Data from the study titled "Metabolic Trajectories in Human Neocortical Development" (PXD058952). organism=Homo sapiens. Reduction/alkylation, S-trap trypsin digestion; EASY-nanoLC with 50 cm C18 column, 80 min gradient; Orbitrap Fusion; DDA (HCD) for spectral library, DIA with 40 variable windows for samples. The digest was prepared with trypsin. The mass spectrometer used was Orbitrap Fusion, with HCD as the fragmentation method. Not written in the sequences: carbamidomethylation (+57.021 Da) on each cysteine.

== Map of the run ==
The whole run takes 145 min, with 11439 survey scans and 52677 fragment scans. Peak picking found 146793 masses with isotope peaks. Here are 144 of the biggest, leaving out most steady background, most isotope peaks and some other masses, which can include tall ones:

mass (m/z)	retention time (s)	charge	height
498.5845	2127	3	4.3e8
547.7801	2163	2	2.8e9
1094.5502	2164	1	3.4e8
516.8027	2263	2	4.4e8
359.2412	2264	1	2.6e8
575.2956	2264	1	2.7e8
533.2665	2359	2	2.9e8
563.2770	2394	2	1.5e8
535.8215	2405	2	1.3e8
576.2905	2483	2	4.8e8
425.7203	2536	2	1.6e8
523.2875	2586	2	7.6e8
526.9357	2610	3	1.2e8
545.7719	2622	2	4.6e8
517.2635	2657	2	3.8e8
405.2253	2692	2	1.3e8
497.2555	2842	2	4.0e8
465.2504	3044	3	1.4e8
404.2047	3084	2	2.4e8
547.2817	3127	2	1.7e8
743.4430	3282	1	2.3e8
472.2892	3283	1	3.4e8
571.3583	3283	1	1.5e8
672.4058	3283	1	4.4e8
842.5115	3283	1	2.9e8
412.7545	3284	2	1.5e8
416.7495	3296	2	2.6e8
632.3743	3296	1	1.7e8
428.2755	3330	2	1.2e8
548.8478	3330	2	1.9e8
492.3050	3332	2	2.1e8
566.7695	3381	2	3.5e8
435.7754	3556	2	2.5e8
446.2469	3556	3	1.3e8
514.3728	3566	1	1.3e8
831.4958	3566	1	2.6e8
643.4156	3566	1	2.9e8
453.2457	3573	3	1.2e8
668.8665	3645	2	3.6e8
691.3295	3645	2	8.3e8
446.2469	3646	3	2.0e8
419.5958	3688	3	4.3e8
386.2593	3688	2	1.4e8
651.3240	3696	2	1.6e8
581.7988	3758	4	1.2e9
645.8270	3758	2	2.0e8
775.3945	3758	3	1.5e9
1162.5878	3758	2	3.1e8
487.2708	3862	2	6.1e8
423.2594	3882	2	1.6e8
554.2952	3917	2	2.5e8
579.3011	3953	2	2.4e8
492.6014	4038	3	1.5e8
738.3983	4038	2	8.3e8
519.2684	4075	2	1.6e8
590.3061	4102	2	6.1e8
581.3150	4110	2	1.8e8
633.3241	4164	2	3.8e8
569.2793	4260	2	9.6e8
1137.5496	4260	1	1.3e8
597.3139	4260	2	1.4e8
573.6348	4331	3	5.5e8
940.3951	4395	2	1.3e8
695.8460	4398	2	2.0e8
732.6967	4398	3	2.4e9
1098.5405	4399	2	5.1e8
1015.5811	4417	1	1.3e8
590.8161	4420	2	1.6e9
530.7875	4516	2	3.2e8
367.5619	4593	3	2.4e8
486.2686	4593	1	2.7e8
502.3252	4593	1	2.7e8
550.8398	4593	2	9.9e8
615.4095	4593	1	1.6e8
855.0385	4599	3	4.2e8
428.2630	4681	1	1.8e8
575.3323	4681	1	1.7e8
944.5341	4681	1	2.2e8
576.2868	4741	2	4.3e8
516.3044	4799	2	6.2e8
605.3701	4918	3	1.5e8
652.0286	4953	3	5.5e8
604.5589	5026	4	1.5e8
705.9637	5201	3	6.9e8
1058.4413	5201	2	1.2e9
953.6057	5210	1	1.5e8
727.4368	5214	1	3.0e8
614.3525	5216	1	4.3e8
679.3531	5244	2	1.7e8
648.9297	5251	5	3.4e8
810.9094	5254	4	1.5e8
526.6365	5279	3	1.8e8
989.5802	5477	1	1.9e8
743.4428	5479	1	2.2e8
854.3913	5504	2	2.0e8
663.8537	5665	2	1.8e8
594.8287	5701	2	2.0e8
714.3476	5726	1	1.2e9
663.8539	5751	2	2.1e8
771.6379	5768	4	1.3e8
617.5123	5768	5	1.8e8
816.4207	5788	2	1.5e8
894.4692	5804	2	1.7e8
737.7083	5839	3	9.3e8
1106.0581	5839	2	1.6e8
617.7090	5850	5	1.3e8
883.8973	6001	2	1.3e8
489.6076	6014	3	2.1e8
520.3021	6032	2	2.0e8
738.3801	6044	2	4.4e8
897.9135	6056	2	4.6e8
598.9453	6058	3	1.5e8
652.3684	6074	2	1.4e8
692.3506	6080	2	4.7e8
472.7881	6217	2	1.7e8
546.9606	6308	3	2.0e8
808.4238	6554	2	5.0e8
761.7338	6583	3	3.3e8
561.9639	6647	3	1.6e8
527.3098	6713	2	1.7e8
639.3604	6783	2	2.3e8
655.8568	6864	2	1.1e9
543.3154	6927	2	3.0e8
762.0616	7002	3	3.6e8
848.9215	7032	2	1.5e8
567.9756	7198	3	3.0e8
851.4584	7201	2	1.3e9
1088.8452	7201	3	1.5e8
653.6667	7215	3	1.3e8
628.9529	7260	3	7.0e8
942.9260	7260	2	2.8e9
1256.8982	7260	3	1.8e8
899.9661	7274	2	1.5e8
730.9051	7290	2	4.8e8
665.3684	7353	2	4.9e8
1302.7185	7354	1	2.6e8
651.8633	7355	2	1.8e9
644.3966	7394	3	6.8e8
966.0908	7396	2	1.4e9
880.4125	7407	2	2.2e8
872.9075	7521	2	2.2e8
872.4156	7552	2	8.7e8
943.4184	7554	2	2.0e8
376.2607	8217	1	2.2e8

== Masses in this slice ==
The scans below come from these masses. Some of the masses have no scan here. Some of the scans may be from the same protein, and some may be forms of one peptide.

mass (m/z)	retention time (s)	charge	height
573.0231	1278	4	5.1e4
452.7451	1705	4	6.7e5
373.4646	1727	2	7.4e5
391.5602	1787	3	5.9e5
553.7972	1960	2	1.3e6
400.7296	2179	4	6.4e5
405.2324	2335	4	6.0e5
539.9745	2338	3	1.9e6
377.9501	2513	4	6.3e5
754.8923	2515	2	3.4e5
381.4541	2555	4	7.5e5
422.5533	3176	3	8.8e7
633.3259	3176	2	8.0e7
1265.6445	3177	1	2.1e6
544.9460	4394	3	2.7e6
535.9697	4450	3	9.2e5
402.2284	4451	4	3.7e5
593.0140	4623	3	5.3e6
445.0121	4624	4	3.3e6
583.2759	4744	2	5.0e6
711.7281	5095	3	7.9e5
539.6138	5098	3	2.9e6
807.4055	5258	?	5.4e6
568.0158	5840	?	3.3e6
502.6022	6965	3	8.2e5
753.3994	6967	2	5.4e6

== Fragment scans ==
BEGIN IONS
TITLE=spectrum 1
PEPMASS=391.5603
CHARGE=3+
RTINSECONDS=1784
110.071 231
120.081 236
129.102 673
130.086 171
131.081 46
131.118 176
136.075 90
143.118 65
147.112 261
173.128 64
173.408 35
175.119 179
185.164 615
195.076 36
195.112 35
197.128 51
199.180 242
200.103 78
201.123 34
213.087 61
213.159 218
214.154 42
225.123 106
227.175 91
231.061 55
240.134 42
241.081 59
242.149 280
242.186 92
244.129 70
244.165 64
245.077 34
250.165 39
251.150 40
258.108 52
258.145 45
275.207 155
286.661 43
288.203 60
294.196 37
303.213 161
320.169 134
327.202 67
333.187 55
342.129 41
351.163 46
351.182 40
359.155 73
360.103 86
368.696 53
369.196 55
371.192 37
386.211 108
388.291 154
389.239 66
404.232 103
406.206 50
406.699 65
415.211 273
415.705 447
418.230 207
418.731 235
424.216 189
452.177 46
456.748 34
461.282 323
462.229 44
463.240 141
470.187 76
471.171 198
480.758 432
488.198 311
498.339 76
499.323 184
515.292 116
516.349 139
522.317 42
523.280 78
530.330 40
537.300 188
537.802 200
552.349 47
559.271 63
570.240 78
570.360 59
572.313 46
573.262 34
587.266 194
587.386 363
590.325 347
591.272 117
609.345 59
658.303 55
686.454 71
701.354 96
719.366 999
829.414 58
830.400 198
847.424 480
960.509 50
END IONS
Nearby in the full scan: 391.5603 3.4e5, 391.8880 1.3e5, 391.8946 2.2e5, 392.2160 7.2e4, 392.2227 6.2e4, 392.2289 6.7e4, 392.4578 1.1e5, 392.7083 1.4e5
Suggested sequence: VLLQEEGTRK - 0.99
Source protein: Desmoplakin (DSP, P15924)
Assigned peaks:
  147.112 y1
  303.213 y2
  461.282 y4
  590.325 y5
  719.366 y6
  847.424 y7
  424.216 y7^2
  960.509 y8
  480.758 y8^2
  537.300 y9^2
  213.159 b2
  129.102 y1-18
  130.086 y1-17
  572.313 y5-18
  286.661 y5-18^2
  701.354 y6-18
  351.182 y6-18^2
  829.414 y7-18
  830.400 y7-17
  415.211 y7-18^2
  415.705 y7-17^2
  185.164 a2
  199.180 internal LL-28
  214.154 internal LQ-28
  227.175 internal LL
  242.149 internal LQ
  258.108 internal QE
  371.192 internal LQE
  537.802 y9^2 M+1

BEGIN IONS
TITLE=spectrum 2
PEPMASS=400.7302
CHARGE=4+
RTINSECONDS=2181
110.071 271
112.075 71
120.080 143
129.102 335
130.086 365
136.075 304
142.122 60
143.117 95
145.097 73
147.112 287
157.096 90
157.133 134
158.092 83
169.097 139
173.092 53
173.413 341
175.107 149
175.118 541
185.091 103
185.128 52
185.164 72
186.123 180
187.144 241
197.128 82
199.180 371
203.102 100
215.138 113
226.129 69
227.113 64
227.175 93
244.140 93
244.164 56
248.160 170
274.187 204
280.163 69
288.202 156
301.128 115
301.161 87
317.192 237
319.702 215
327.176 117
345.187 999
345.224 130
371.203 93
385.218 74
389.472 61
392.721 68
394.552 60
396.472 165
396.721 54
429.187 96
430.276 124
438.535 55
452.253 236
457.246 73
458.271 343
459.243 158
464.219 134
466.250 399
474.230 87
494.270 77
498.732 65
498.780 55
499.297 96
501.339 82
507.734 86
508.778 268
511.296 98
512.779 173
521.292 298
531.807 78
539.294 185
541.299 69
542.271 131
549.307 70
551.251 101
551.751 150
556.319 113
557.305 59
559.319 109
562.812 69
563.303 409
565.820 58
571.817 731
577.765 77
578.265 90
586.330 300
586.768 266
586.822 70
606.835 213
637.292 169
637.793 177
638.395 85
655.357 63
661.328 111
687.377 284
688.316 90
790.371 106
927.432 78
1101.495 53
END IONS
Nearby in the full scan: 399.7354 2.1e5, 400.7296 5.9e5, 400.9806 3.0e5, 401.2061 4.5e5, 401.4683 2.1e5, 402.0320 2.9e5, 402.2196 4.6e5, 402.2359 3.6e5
Suggested sequence: RSTITSREIQT[Dehydrated]AVR - 0.85
Source protein: Histone H2B type 1-H (H2BC9, Q93079) (or a close relative)
Assigned peaks:
  175.118 y1
  274.187 y2
  345.224 y3
  556.319 y5
  521.292 y9^2
  571.817 y10^2
  244.140 b2
  345.187 b3
  458.271 b4
  559.319 b5
  280.163 b5^2
  466.250 b8^2
  586.822 b10^2
  158.092 y1-17
  539.294 y5-17
  512.779 y9-17^2
  562.812 y10-18^2
  563.303 y10-17^2
  226.129 b2-18
  227.113 b2-17
  327.176 b3-18
  392.721 b7-18^2
  457.246 b8-18^2
  317.192 a3
  430.276 a4
  396.472 precursor-17^4
  474.230 internal TSRE
  396.721 precursor-17^4 M+1

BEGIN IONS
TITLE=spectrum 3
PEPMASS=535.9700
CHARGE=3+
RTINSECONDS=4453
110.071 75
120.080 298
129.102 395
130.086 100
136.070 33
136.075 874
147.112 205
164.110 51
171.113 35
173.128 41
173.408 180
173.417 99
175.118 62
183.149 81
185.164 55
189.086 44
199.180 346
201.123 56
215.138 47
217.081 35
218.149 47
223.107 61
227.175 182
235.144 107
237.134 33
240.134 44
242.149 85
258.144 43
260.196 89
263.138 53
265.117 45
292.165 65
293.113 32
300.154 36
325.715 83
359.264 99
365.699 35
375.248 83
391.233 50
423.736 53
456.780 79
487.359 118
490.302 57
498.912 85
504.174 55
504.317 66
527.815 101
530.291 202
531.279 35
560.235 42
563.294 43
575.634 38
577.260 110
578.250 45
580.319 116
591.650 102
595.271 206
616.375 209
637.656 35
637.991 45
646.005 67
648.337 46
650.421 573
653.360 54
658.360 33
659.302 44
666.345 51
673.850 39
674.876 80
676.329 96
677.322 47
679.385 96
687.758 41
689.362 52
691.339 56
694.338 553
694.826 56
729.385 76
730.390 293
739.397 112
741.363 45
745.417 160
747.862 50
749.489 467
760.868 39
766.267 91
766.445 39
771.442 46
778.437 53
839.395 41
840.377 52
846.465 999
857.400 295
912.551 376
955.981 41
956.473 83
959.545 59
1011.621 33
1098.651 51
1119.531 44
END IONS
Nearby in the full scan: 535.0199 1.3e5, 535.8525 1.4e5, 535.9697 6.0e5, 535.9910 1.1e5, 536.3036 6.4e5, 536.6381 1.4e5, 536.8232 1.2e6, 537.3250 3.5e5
Suggested sequence: KESYSVYVYKVLK - 0.99
Source protein: Histone H2B type 1-H (H2BC9, Q93079) (or a close relative)
Assigned peaks:
  147.112 y1
  260.196 y2
  359.264 y3
  487.359 y4
  650.421 y5
  325.715 y5^2
  749.489 y6
  375.248 y6^2
  912.551 y7
  456.780 y7^2
  1011.621 y8
  1098.651 y9
  674.876 y11^2
  739.397 y12^2
  258.144 b2
  595.271 b5
  694.338 b6
  857.400 b7
  956.473 b8
  1119.531 b9
  673.850 b11^2
  730.390 b12^2
  129.102 y1-18
  130.086 y1-17
  240.134 b2-18
  577.260 b5-18
  578.250 b5-17
  676.329 b6-18
  839.395 b7-18
  840.377 b7-17
  666.345 a6
  530.291 precursor-17^3
  189.086 internal ES-28
  217.081 internal ES
  235.144 internal VY-28
  263.138 internal VY
  292.165 internal YK
  391.233 internal VYK
  490.302 internal VYKV
  504.317 internal YKVL
  136.075 imm Y
Another precursor seems to contribute: IITEGASILR/2 at m/z 536.82, with y1 175.118, b2 227.175, y6 616.375, y7 745.417, y8 846.465, y9 959.545

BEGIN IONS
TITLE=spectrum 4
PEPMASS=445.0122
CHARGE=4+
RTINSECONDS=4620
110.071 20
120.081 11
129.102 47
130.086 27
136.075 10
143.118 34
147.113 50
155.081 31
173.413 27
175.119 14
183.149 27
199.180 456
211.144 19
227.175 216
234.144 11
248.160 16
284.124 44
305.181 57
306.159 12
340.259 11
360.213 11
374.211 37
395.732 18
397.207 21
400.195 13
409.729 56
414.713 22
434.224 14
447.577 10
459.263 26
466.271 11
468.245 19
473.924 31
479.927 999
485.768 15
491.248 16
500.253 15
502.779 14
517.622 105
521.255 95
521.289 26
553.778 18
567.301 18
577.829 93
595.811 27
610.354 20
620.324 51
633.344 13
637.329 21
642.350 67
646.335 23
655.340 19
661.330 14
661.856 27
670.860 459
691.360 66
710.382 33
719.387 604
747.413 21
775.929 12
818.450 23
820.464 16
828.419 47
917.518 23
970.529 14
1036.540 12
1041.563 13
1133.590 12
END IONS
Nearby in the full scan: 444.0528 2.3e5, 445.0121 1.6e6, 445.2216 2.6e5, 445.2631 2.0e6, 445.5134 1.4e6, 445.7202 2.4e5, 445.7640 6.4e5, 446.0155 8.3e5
Suggested sequence: LLLPGELAK[Methyl]HAVSEGTK - 0.90
Source protein: Histone H2B type 1-H (H2BC9, Q93079) (or a close relative)
Assigned peaks:
  147.113 y1
  248.160 y2
  305.181 y3
  434.224 y4
  521.255 y5
  620.324 y6
  691.360 y7
  828.419 y8
  414.713 y8^2
  970.529 y9
  485.768 y9^2
  1041.563 y10
  521.289 y10^2
  577.829 y11^2
  642.350 y12^2
  670.860 y13^2
  447.577 y13^3
  719.387 y14^2
  479.927 y14^3
  775.929 y15^2
  517.622 y15^3
  227.175 b2
  340.259 b3
  129.102 y1-18
  130.086 y1-17
  633.344 y12-18^2
  661.856 y13-18^2
  710.382 y14-18^2
  199.180 a2
  155.081 internal PG
  183.149 internal LP-28
  211.144 internal LP
  284.124 internal PGE
  397.207 internal LPGE
  468.245 internal PGELA
  610.354 internal PGELAK[Methyl]
  110.071 imm H

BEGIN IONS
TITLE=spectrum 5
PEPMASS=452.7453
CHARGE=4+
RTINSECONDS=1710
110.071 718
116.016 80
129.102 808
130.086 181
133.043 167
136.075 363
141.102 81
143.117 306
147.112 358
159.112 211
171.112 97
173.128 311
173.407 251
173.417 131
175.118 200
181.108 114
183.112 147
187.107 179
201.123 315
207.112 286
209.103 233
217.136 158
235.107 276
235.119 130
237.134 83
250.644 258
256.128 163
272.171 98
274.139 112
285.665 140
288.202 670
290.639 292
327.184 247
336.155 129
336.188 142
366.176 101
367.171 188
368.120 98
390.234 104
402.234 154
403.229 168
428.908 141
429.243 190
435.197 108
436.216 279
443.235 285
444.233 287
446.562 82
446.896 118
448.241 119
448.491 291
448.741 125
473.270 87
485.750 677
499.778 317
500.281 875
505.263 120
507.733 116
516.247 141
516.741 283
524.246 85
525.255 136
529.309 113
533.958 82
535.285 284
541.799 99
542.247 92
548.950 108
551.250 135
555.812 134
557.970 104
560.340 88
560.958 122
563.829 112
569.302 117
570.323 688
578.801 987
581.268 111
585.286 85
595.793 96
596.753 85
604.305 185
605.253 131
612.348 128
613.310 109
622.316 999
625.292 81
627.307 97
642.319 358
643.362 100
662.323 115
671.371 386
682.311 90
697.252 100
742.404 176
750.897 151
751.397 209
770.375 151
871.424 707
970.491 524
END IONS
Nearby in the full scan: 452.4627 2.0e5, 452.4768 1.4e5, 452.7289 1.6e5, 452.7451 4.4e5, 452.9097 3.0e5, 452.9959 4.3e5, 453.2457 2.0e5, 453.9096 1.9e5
Suggested sequence: HAVSEGTKAVTK[Methyl]YTSSK - 0.55; else HAVSEGTK[Methyl]AVTKYTSSK - 0.10
The site of the modification is ambiguous.
Source protein: Histone H2B type 1-H (H2BC9, Q93079) (or a close relative), if the peptide is right
Assigned peaks (best match):
  147.112 y1
  585.286 y5
  499.778 y9^2
  563.829 y10^2
  428.908 y12^3
  750.897 y14^2
  533.958 y15^3
  209.103 b2
  524.246 b5
  581.268 b6
  682.311 b7
  129.102 y1-18
  130.086 y1-17
  181.108 a2
  448.241 precursor-18^4
  448.491 precursor-17^4
  110.071 imm H
  136.075 imm Y
  429.243 y12^3 M+1
  448.741 precursor-17^4 M+1
  751.397 y14^2 M+1

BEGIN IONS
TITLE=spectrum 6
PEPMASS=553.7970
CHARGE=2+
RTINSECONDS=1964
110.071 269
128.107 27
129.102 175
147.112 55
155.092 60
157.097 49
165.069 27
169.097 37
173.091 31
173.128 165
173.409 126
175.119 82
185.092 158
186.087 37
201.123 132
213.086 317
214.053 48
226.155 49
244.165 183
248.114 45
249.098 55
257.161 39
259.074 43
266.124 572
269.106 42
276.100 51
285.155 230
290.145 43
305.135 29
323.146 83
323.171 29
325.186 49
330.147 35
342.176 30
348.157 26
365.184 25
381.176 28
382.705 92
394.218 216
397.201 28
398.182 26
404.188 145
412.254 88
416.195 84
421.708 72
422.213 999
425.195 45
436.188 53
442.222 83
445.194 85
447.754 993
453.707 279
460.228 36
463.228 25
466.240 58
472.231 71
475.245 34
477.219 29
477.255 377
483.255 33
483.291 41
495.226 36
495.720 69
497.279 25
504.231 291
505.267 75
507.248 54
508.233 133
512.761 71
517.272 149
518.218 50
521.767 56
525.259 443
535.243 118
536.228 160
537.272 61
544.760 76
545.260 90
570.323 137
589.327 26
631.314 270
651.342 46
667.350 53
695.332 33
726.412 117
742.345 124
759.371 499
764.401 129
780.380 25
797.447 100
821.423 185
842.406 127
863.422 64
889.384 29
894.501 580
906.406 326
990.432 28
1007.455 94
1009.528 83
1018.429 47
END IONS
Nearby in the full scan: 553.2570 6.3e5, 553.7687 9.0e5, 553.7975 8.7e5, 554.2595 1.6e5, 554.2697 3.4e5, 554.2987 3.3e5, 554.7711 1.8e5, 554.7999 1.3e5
Suggested sequence: PDPAK[Formyl]SAPAPK - 0.90
Source protein: Histone H2B type 1-H (H2BC9, Q93079) (or a close relative)
Assigned peaks:
  147.112 y1
  244.165 y2
  412.254 y4
  483.291 y5
  570.323 y6
  726.412 y7
  797.447 y8
  894.501 y9
  447.754 y9^2
  1009.528 y10
  505.267 y10^2
  213.086 b2
  381.176 b4
  695.332 b7
  863.422 b9
  129.102 y1-18
  226.155 y2-18
  472.231 b10-17^2
  185.092 a2
  325.186 internal PAK[Formyl]
  483.255 internal PAK[Formyl]SA

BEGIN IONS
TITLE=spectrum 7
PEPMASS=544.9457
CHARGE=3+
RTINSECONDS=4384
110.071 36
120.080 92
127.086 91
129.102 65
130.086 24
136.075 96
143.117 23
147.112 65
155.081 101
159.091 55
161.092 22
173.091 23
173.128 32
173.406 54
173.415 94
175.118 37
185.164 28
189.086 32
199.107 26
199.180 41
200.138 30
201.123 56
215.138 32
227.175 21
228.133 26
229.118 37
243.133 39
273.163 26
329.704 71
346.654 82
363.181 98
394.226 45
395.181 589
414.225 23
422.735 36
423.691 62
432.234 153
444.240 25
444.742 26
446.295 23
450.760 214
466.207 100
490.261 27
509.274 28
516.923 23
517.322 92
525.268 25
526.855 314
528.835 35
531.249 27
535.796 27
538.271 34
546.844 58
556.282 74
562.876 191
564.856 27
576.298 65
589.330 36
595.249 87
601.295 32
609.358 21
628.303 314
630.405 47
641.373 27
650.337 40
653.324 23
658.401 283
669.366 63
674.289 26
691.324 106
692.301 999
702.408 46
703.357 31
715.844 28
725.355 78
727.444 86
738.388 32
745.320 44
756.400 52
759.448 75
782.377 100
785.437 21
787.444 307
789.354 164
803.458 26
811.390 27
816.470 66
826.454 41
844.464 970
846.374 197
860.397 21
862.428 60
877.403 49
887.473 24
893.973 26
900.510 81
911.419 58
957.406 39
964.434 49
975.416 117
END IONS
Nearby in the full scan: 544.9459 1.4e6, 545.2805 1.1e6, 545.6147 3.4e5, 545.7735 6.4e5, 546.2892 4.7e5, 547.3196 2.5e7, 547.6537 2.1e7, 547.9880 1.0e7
Suggested sequence: RFQLLEGPPESM[Oxidation]GR - 0.99
Source protein: Rab GDP dissociation inhibitor alpha (GDI1, P31150)
Assigned peaks:
  175.118 y1
  466.207 y4
  595.249 y5
  692.301 y6
  346.654 y6^2
  789.354 y7
  395.181 y7^2
  846.374 y8
  423.691 y8^2
  975.416 y9
  601.295 y11^2
  432.234 b3
  273.163 b4^2
  658.401 b5
  329.704 b5^2
  787.444 b6
  394.226 b6^2
  844.464 b7
  422.735 b7^2
  531.249 y5-64
  628.303 y6-64
  674.289 y6-18
  725.355 y7-64
  363.181 y7-64^2
  782.377 y8-64
  911.419 y9-64
  957.406 y9-18
  414.225 b3-18
  641.373 b5-17
  826.454 b7-18
  630.405 a5
  759.448 a6
  816.470 a7
  127.086 internal GP-28
  155.081 internal GP
  199.180 internal LL-28
  215.138 internal LE-28
  227.175 internal LL
  243.133 internal LE
  120.080 imm F
Another precursor seems to contribute: NRPTSISWDGLDSGK/3 at m/z 544.94, with y1 147.112, b5 556.282, y6 576.298, b6 669.366, y7 691.324, b7 756.400, y8 877.403, y9 964.434

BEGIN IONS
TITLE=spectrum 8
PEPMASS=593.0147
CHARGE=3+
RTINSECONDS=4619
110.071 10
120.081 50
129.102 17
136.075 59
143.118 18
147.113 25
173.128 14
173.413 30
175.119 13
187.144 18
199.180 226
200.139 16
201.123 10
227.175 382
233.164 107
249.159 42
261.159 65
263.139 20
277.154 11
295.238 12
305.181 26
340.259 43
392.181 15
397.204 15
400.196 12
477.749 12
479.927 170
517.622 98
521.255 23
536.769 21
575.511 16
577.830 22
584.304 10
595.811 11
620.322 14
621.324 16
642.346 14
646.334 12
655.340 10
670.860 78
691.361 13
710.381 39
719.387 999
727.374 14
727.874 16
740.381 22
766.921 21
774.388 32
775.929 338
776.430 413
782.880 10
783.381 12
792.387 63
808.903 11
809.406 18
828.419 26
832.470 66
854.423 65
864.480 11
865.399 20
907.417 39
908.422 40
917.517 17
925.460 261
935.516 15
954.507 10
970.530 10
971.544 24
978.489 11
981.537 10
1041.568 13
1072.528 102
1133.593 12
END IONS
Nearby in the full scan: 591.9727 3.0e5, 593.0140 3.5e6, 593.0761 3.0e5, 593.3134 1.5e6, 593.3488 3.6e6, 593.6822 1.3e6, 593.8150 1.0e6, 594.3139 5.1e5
Same neutral mass as scan 4, in a different charge state and at about the same time. Shared peaks include scan 4's y10, y11^2, y12^2, y13^2, y14^2, y14^3, y15^2 and y15^3.
Suggested sequence: LLLPGELAK[Methyl]HAVSEGTK - 0.90
Source protein: Histone H2B type 1-H (H2BC9, Q93079) (or a close relative)
Assigned peaks:
  147.113 y1
  305.181 y3
  521.255 y5
  620.322 y6
  691.361 y7
  828.419 y8
  970.530 y9
  1041.568 y10
  577.830 y11^2
  642.346 y12^2
  670.860 y13^2
  719.387 y14^2
  479.927 y14^3
  775.929 y15^2
  517.622 y15^3
  832.470 y16^2
  227.175 b2
  340.259 b3
  129.102 y1-18
  710.381 y14-18^2
  766.921 y15-18^2
  199.180 a2
  110.071 imm H
  776.430 y15^2 M+1

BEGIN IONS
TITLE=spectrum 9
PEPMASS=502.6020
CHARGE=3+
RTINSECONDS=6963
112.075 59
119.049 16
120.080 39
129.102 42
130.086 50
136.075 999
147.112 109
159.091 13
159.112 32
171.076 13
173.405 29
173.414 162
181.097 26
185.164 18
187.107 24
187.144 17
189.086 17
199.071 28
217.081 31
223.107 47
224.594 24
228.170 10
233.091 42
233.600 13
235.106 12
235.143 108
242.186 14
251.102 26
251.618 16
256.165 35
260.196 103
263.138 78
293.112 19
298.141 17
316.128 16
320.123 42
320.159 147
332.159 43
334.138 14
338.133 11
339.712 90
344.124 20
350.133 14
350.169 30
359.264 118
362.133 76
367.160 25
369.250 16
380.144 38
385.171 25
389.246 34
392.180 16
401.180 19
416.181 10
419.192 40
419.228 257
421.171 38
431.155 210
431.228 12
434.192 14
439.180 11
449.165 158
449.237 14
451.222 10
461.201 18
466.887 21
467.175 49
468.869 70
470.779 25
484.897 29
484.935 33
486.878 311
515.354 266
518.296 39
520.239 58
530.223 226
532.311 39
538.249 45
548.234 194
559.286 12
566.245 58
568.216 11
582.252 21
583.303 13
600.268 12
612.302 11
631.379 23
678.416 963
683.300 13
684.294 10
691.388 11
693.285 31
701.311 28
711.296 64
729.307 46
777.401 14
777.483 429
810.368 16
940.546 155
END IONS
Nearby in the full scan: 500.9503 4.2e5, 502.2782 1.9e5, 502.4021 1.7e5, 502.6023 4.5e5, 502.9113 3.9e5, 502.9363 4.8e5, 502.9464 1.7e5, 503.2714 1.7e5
Compared with scan 3, this peptide measures about 100.10 Da lighter. Recurring here: that scan's y1, y2 and y3.
Suggested sequence: ESYSVYVYK[Formyl]VLK - 0.90
Source protein: Histone H2B type 1-H (H2BC9, Q93079) (or a close relative)
Assigned peaks:
  147.112 y1
  260.196 y2
  359.264 y3
  515.354 y4
  678.416 y5
  339.712 y5^2
  777.483 y6
  389.246 y6^2
  940.546 y7
  470.779 y7^2
  217.081 b2
  380.144 b3
  467.175 b4
  566.245 b5
  729.307 b6
  129.102 y1-18
  130.086 y1-17
  242.186 y2-18
  199.071 b2-18
  362.133 b3-18
  449.165 b4-18
  548.234 b5-18
  711.296 b6-18
  810.368 b7-18
  189.086 a2
  439.180 a4
  538.249 a5
  701.311 a6
  159.112 internal SV-28
  187.107 internal SV
  223.107 internal SY-28
  228.170 internal K[Formyl]V-28
  233.091 internal SY-18
  235.143 internal VY-28
  251.102 internal SY
  256.165 internal K[Formyl]V
  263.138 internal VY
  320.123 internal SYS-18
  320.159 internal YK[Formyl]
  332.159 internal YSV-18
  338.133 internal SYS
  350.169 internal YSV
  369.250 internal K[Formyl]VL
  419.228 internal VYK[Formyl]
  449.237 internal SVYV
  518.296 internal VYK[Formyl]V
  532.311 internal YK[Formyl]VL
  136.075 imm Y

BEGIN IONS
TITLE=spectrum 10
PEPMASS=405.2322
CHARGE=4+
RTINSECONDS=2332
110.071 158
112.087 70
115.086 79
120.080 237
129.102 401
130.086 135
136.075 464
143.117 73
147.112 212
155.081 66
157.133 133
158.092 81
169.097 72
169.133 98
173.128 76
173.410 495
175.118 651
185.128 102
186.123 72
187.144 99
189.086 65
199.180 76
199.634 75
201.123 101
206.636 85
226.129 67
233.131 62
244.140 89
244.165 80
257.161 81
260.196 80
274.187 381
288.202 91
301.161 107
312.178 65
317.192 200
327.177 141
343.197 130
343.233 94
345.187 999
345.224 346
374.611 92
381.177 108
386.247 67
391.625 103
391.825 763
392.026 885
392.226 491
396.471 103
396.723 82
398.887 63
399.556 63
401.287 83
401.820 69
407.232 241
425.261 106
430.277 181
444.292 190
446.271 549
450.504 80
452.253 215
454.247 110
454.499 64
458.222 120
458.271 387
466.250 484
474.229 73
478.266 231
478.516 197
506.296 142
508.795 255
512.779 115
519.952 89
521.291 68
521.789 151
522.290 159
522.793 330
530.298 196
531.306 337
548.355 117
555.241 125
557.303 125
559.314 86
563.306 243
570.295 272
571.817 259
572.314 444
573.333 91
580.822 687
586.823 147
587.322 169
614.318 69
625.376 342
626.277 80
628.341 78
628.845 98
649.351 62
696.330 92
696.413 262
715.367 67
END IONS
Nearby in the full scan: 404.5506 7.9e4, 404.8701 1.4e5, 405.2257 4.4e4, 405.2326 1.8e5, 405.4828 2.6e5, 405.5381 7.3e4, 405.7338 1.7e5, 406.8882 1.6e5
Compared with scan 2, this peptide measures about 18.01 Da heavier. The peaks in common include scan 2's b3, b4, b5, b8^2, b10^2, y1, y2 and y3. Shifted by that mass, divided by the ion's charge: scan 2's y9^2 to 530.298, y10^2 to 580.822.
Suggested sequence: RSTITSREIQTAVR - 0.99
Source protein: Histone H2B type 1-H (H2BC9, Q93079) (or a close relative)
Assigned peaks:
  175.118 y1
  274.187 y2
  345.224 y3
  446.271 y4
  530.298 y9^2
  580.822 y10^2
  244.140 b2
  345.187 b3
  458.271 b4
  559.314 b5
  466.250 b8^2
  522.793 b9^2
  586.823 b10^2
  158.092 y1-17
  257.161 y2-17
  557.303 y5-17
  478.266 y8-17^2
  521.291 y9-18^2
  521.789 y9-17^2
  571.817 y10-18^2
  572.314 y10-17^2
  226.129 b2-18
  327.177 b3-18
  628.341 b6-18
  317.192 a3
  430.277 a4
  343.197 internal IQT
  474.229 internal TSRE
  112.087 imm R-17
  522.290 y9-17^2 M+1
  587.322 b10^2 M+1

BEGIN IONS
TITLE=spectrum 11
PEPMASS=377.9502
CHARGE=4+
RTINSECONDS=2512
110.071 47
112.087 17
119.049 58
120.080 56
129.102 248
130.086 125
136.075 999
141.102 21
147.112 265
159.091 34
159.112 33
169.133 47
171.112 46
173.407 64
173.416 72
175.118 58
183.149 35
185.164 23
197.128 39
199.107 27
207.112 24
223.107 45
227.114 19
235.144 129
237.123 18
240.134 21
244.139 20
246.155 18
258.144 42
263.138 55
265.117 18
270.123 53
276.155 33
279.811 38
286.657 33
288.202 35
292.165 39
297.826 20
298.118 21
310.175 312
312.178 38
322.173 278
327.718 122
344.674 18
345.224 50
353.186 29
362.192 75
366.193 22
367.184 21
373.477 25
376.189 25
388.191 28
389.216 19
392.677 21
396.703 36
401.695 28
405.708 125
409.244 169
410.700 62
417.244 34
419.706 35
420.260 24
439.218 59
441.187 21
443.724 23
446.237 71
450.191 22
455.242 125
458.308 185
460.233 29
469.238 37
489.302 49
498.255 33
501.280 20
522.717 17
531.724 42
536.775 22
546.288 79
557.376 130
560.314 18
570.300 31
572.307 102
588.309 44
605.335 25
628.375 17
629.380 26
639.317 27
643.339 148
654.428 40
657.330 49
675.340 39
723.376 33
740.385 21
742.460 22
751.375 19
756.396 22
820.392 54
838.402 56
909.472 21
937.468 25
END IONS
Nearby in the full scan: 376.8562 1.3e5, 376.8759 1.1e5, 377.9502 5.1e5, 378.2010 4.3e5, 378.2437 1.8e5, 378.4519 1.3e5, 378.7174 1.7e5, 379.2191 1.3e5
Suggested sequence: SRKESYSVYVYK - 0.99
Source protein: Histone H2B type 1-H (H2BC9, Q93079) (or a close relative)
Assigned peaks:
  147.112 y1
  310.175 y2
  409.244 y3
  572.307 y4
  286.657 y4^2
  244.139 b2
  501.280 b4
  588.309 b5
  751.375 b6
  376.189 b6^2
  838.402 b7
  419.706 b7^2
  937.468 b8
  469.238 b8^2
  129.102 y1-18
  130.086 y1-17
  292.165 y2-18
  227.114 b2-17
  570.300 b5-18
  367.184 b6-18^2
  820.392 b7-18
  410.700 b7-18^2
  460.233 b8-18^2
  560.314 a5
  723.376 a6
  909.472 a8
  112.087 imm R-17
  136.075 imm Y

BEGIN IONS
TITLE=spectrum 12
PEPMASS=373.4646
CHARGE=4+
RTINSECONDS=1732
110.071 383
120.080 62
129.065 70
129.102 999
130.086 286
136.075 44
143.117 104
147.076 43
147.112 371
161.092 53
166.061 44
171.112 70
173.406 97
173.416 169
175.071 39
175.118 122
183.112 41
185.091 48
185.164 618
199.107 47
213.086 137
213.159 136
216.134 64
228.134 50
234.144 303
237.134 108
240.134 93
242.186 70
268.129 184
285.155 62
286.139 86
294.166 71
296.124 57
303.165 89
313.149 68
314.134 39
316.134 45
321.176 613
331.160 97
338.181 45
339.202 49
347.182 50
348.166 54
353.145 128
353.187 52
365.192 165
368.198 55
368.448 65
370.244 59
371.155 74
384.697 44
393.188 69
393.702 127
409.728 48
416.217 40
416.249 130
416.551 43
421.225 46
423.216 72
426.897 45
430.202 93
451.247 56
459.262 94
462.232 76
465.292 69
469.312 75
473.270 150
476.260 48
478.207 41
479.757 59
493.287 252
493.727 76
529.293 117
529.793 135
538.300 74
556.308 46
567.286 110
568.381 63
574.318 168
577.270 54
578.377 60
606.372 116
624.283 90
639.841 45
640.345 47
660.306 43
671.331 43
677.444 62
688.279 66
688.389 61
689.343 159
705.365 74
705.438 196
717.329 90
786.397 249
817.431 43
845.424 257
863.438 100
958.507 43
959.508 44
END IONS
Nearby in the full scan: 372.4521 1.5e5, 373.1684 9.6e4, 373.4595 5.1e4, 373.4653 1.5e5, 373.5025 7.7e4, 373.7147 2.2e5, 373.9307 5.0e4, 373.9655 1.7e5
Suggested sequence: unassigned

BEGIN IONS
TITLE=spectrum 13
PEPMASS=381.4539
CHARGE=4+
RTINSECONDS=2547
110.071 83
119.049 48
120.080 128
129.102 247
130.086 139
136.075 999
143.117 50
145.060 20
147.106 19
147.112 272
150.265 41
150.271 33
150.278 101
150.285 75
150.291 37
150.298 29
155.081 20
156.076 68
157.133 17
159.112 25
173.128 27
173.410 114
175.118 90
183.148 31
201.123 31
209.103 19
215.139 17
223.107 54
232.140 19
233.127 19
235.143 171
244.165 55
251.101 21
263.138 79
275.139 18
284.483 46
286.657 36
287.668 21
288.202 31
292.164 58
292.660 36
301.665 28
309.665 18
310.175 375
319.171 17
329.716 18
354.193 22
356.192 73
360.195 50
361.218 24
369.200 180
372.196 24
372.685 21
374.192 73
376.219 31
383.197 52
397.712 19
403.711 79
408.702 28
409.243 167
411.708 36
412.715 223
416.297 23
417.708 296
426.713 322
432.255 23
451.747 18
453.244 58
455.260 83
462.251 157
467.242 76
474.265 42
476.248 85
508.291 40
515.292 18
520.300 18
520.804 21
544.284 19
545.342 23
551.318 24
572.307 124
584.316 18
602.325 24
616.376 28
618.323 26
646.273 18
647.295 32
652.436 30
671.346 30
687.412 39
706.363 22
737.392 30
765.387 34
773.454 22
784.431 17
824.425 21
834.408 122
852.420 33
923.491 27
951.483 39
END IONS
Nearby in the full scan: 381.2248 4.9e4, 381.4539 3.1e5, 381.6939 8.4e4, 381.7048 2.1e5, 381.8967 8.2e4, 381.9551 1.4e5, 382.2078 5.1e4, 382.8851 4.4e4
Against scan 11, the neutral mass is about 14.01 Da heavier. The peaks in common include that scan's y1, y2, y3, y4 and y4^2. Shifted by that mass, divided by the ion's charge: that scan's b4 to 515.292, b5 to 602.325, b6 to 765.387, b6^2 to 383.197, b7 to 852.420.
Suggested sequence: SRK[Methyl]ESYSVYVYK - 0.60; else SR[Methyl]KESYSVYVYK - 0.20; else SRKE[Methyl]SYSVYVYK - 0.10
The site of the modification is ambiguous.
Source protein: Histone H2B type 1-H (H2BC9, Q93079) (or a close relative)
Assigned peaks (best match):
  147.112 y1
  310.175 y2
  409.243 y3
  572.307 y4
  286.657 y4^2
  515.292 b4
  602.325 b5
  301.665 b5^2
  765.387 b6
  383.197 b6^2
  852.420 b7
  426.713 b7^2
  951.483 b8
  476.248 b8^2
  129.102 y1-18
  130.086 y1-17
  292.164 y2-18
  584.316 b5-18
  292.660 b5-18^2
  374.192 b6-18^2
  834.408 b7-18
  417.708 b7-18^2
  467.242 b8-18^2
  737.392 a6
  824.425 a7
  923.491 a8
  223.107 internal SY-28
  235.143 internal VY-28
  251.101 internal SY
  263.138 internal VY
  136.075 imm Y

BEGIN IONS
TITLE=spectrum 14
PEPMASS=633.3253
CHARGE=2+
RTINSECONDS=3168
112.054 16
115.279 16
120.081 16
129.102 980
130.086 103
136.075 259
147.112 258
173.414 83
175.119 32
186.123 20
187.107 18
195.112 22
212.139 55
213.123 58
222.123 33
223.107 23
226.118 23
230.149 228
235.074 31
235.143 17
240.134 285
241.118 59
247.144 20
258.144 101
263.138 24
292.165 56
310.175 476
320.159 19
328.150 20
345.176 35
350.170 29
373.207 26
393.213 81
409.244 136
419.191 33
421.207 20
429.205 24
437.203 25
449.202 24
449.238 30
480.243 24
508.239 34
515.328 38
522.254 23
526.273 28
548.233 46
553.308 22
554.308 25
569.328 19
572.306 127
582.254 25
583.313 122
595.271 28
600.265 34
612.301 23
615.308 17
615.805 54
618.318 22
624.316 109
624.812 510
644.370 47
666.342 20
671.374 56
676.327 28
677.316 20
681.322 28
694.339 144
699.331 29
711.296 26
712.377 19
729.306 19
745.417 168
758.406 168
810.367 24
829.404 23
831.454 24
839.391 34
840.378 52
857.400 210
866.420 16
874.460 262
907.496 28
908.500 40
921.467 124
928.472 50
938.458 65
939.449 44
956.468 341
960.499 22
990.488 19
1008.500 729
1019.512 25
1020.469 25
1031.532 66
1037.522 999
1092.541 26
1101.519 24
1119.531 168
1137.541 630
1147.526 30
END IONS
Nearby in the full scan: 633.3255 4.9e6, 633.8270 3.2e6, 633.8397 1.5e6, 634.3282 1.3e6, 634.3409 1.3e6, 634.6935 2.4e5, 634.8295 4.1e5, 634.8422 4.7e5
Against scan 11, the neutral mass is about 243.14 Da lighter. The peaks in common include that scan's y1, y2, y3 and y4. Shifted by that mass: that scan's b4 to 258.144 (b2 here), b5 to 345.176 (b3 here), b6 to 508.239 (b4 here), b7 to 595.271 (b5 here), b8 to 694.339 (b6 here).
Suggested sequence: KESYSVYVYK - 0.99
Source protein: Histone H2B type 1-H (H2BC9, Q93079) (or a close relative)
Assigned peaks:
  147.112 y1
  310.175 y2
  409.244 y3
  572.306 y4
  671.374 y5
  758.406 y6
  921.467 y7
  1008.500 y8
  1137.541 y9
  258.144 b2
  345.176 b3
  508.239 b4
  595.271 b5
  694.339 b6
  857.400 b7
  429.205 b7^2
  956.468 b8
  1119.531 b9
  129.102 y1-18
  130.086 y1-17
  292.165 y2-18
  990.488 y8-18
  240.134 b2-18
  241.118 b2-17
  328.150 b3-17
  676.327 b6-18
  677.316 b6-17
  839.391 b7-18
  840.378 b7-17
  938.458 b8-18
  939.449 b8-17
  1101.519 b9-18
  230.149 a2
  480.243 a4
  666.342 a6
  829.404 a7
  928.472 a8
  624.316 precursor-18^2
  624.812 precursor-17^2
  187.107 internal SV
  235.143 internal VY-28
  263.138 internal VY
  350.170 internal YSV
  437.203 internal SYSV
  449.238 internal SVYV
  136.075 imm Y
Another precursor seems to contribute: TKYETELNLR/2 at m/z 633.84, with y1 175.119, b3 393.213, y4 515.328, b4 522.254, y5 644.370, y6 745.417, y7 874.460, y8 1037.522

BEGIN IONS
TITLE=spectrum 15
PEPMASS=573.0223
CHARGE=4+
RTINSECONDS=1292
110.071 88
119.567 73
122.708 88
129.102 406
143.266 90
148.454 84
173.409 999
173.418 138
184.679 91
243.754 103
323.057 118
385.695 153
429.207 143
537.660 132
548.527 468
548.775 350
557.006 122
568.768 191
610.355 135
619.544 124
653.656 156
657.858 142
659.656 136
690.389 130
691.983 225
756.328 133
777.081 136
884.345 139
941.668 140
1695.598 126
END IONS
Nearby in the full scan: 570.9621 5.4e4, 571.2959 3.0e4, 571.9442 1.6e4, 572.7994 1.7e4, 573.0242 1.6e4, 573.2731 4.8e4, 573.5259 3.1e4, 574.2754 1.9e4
Suggested sequence: no confident match

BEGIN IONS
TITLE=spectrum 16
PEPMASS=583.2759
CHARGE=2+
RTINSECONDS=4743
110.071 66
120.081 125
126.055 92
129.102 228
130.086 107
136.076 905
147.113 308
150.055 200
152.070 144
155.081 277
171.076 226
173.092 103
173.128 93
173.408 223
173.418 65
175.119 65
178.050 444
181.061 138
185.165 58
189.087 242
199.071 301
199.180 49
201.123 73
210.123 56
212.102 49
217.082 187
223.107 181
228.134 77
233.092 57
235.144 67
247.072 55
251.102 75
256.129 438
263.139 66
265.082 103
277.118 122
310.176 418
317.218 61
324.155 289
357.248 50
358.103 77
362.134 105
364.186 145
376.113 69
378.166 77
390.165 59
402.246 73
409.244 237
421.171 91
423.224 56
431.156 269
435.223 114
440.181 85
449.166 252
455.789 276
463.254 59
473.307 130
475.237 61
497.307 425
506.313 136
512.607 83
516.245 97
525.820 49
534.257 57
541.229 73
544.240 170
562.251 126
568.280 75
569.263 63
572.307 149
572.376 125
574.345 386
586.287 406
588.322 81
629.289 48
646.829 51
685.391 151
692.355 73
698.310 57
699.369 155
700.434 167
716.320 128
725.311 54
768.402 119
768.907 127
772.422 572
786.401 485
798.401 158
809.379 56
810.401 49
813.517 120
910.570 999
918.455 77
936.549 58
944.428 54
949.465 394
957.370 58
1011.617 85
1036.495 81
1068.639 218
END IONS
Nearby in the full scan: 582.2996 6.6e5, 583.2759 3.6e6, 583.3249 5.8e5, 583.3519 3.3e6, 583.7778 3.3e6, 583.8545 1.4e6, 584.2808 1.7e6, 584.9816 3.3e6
Suggested sequence: none found

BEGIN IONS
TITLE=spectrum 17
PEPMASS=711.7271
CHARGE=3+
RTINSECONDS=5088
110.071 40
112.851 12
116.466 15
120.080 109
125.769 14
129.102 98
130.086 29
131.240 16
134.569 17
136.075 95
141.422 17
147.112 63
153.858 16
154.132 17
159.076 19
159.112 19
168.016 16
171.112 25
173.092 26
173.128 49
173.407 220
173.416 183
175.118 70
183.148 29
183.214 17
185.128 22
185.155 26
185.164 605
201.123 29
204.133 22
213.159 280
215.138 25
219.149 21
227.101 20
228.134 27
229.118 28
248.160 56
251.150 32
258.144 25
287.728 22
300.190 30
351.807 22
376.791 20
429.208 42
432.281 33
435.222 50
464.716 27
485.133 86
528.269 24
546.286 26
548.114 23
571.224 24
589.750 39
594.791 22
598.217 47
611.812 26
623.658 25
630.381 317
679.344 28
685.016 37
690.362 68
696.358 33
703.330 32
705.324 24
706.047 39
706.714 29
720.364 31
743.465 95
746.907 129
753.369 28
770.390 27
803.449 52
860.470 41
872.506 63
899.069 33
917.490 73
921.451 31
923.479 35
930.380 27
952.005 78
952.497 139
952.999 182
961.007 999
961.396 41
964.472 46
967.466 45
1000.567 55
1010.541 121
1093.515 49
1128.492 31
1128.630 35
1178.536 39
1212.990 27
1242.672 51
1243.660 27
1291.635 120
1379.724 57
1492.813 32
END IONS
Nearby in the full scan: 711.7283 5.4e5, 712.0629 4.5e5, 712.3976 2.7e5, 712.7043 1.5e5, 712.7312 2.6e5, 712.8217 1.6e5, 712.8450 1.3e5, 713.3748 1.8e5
Suggested sequence: LVSNNILHNQQELPTALTK - 0.99
Source protein: Reticulon-4 (RTN4, Q9NQC3)
Assigned peaks:
  147.112 y1
  248.160 y2
  432.281 y4
  630.381 y6
  743.465 y7
  872.506 y8
  1000.567 y9
  1128.630 y10
  1242.672 y11
  1379.724 y12
  690.362 y12^2
  1492.813 y13
  746.907 y13^2
  803.449 y14^2
  860.470 y15^2
  917.490 y16^2
  961.007 y17^2
  1010.541 y18^2
  213.159 b2
  300.190 b3
  528.269 b5
  129.102 y1-18
  130.086 y1-17
  952.005 y17-18^2
  952.497 y17-17^2
  1243.660 b11-18
  185.164 a2
  706.047 precursor-17^3
  173.092 internal TA
  185.128 internal AL
  215.138 internal LT
  228.134 internal NI
  251.150 internal LH
  429.208 internal SNNI
  110.071 imm H
  952.999 y17-17^2 M+1

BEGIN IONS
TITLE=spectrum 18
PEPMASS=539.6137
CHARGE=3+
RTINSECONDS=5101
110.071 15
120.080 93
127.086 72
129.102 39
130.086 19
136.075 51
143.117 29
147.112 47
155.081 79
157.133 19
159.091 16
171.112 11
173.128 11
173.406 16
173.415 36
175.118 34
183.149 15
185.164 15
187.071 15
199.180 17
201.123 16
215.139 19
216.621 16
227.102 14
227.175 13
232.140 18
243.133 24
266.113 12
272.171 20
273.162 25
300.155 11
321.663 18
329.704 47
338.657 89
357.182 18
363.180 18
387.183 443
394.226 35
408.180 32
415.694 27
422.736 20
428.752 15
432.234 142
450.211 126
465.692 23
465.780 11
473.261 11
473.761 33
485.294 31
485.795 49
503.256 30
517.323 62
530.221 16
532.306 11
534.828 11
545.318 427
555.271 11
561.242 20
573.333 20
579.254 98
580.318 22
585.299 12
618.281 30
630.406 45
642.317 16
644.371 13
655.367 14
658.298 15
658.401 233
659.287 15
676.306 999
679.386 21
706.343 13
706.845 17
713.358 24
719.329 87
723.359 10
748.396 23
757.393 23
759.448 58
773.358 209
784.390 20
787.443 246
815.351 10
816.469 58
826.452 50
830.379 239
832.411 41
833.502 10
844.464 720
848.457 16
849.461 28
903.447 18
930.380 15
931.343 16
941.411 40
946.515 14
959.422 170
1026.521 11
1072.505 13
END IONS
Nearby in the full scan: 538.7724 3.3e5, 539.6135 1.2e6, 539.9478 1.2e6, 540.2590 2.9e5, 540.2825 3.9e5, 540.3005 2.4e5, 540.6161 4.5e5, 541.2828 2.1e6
Against scan 7, the neutral mass is about 16.00 Da lighter. The peaks in common include that scan's b4^2, b5, b5^2, b6, b6^2, b7, b7^2 and y1. Shifted by that mass, divided by the ion's charge: that scan's y4 to 450.211, y5 to 579.254, y6 to 676.306, y6^2 to 338.657, y7 to 773.358.
Suggested sequence: RFQLLEGPPESMGR - 0.99
Source protein: Rab GDP dissociation inhibitor alpha (GDI1, P31150)
Assigned peaks:
  175.118 y1
  232.140 y2
  363.180 y3
  450.211 y4
  579.254 y5
  676.306 y6
  338.657 y6^2
  773.358 y7
  387.183 y7^2
  830.379 y8
  415.694 y8^2
  959.422 y9
  1072.505 y10
  432.234 b3
  216.621 b3^2
  545.318 b4
  273.162 b4^2
  658.401 b5
  329.704 b5^2
  787.443 b6
  394.226 b6^2
  844.464 b7
  422.736 b7^2
  561.242 y5-18
  658.298 y6-18
  941.411 y9-18
  826.452 b7-18
  517.323 a4
  630.406 a5
  759.448 a6
  816.469 a7
  127.086 internal GP-28
  155.081 internal GP
  187.071 internal EG
  199.180 internal LL-28
  215.139 internal LE-28
  227.102 internal PE
  227.175 internal LL
  243.133 internal LE
  300.155 internal LEG
  120.080 imm F

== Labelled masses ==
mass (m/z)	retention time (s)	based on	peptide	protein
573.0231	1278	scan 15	not assigned	-
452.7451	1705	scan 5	HAVSEGTKAVTK[Methyl]YTSSK (uncertain)	H2BC9 (or a close relative), if the peptide is right
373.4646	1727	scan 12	not assigned	-
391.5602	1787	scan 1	VLLQEEGTRK	DSP
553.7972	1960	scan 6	PDPAK[Formyl]SAPAPK	H2BC9 (or a close relative)
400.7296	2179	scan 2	RSTITSREIQT[Dehydrated]AVR	H2BC9 (or a close relative)
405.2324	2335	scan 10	RSTITSREIQTAVR	H2BC9 (or a close relative)
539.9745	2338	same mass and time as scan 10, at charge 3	RSTITSREIQTAVR	H2BC9 (or a close relative)
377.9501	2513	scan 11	SRKESYSVYVYK	H2BC9 (or a close relative)
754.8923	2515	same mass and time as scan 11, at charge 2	SRKESYSVYVYK	H2BC9 (or a close relative)
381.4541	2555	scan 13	SRK[Methyl]ESYSVYVYK (site uncertain)	H2BC9 (or a close relative)
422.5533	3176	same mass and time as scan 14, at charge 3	KESYSVYVYK	H2BC9 (or a close relative)
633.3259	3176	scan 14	KESYSVYVYK	H2BC9 (or a close relative)
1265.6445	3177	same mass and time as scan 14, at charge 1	KESYSVYVYK	H2BC9 (or a close relative)
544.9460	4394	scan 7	RFQLLEGPPESM[Oxidation]GR	GDI1
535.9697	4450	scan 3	KESYSVYVYKVLK	H2BC9 (or a close relative)
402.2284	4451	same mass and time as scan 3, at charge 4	KESYSVYVYKVLK	H2BC9 (or a close relative)
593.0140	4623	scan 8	LLLPGELAK[Methyl]HAVSEGTK	H2BC9 (or a close relative)
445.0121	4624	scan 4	LLLPGELAK[Methyl]HAVSEGTK	H2BC9 (or a close relative)
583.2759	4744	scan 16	not assigned	-
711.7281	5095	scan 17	LVSNNILHNQQELPTALTK	RTN4
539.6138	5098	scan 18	RFQLLEGPPESMGR	GDI1
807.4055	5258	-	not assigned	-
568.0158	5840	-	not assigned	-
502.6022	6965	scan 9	ESYSVYVYK[Formyl]VLK	H2BC9 (or a close relative)
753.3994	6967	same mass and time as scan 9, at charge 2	ESYSVYVYK[Formyl]VLK	H2BC9 (or a close relative)

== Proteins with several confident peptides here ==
- Scans 2, 3, 4, 6, 8, 9, 10, 11, 13 and 14: 7 peptides of Histone H2B type 1-H (H2BC9, Q93079). These scans cover residues 2-12, 33-47 and 87-117 of its 126 residues. Each could also come from a close relative. Scan 5 may belong here too.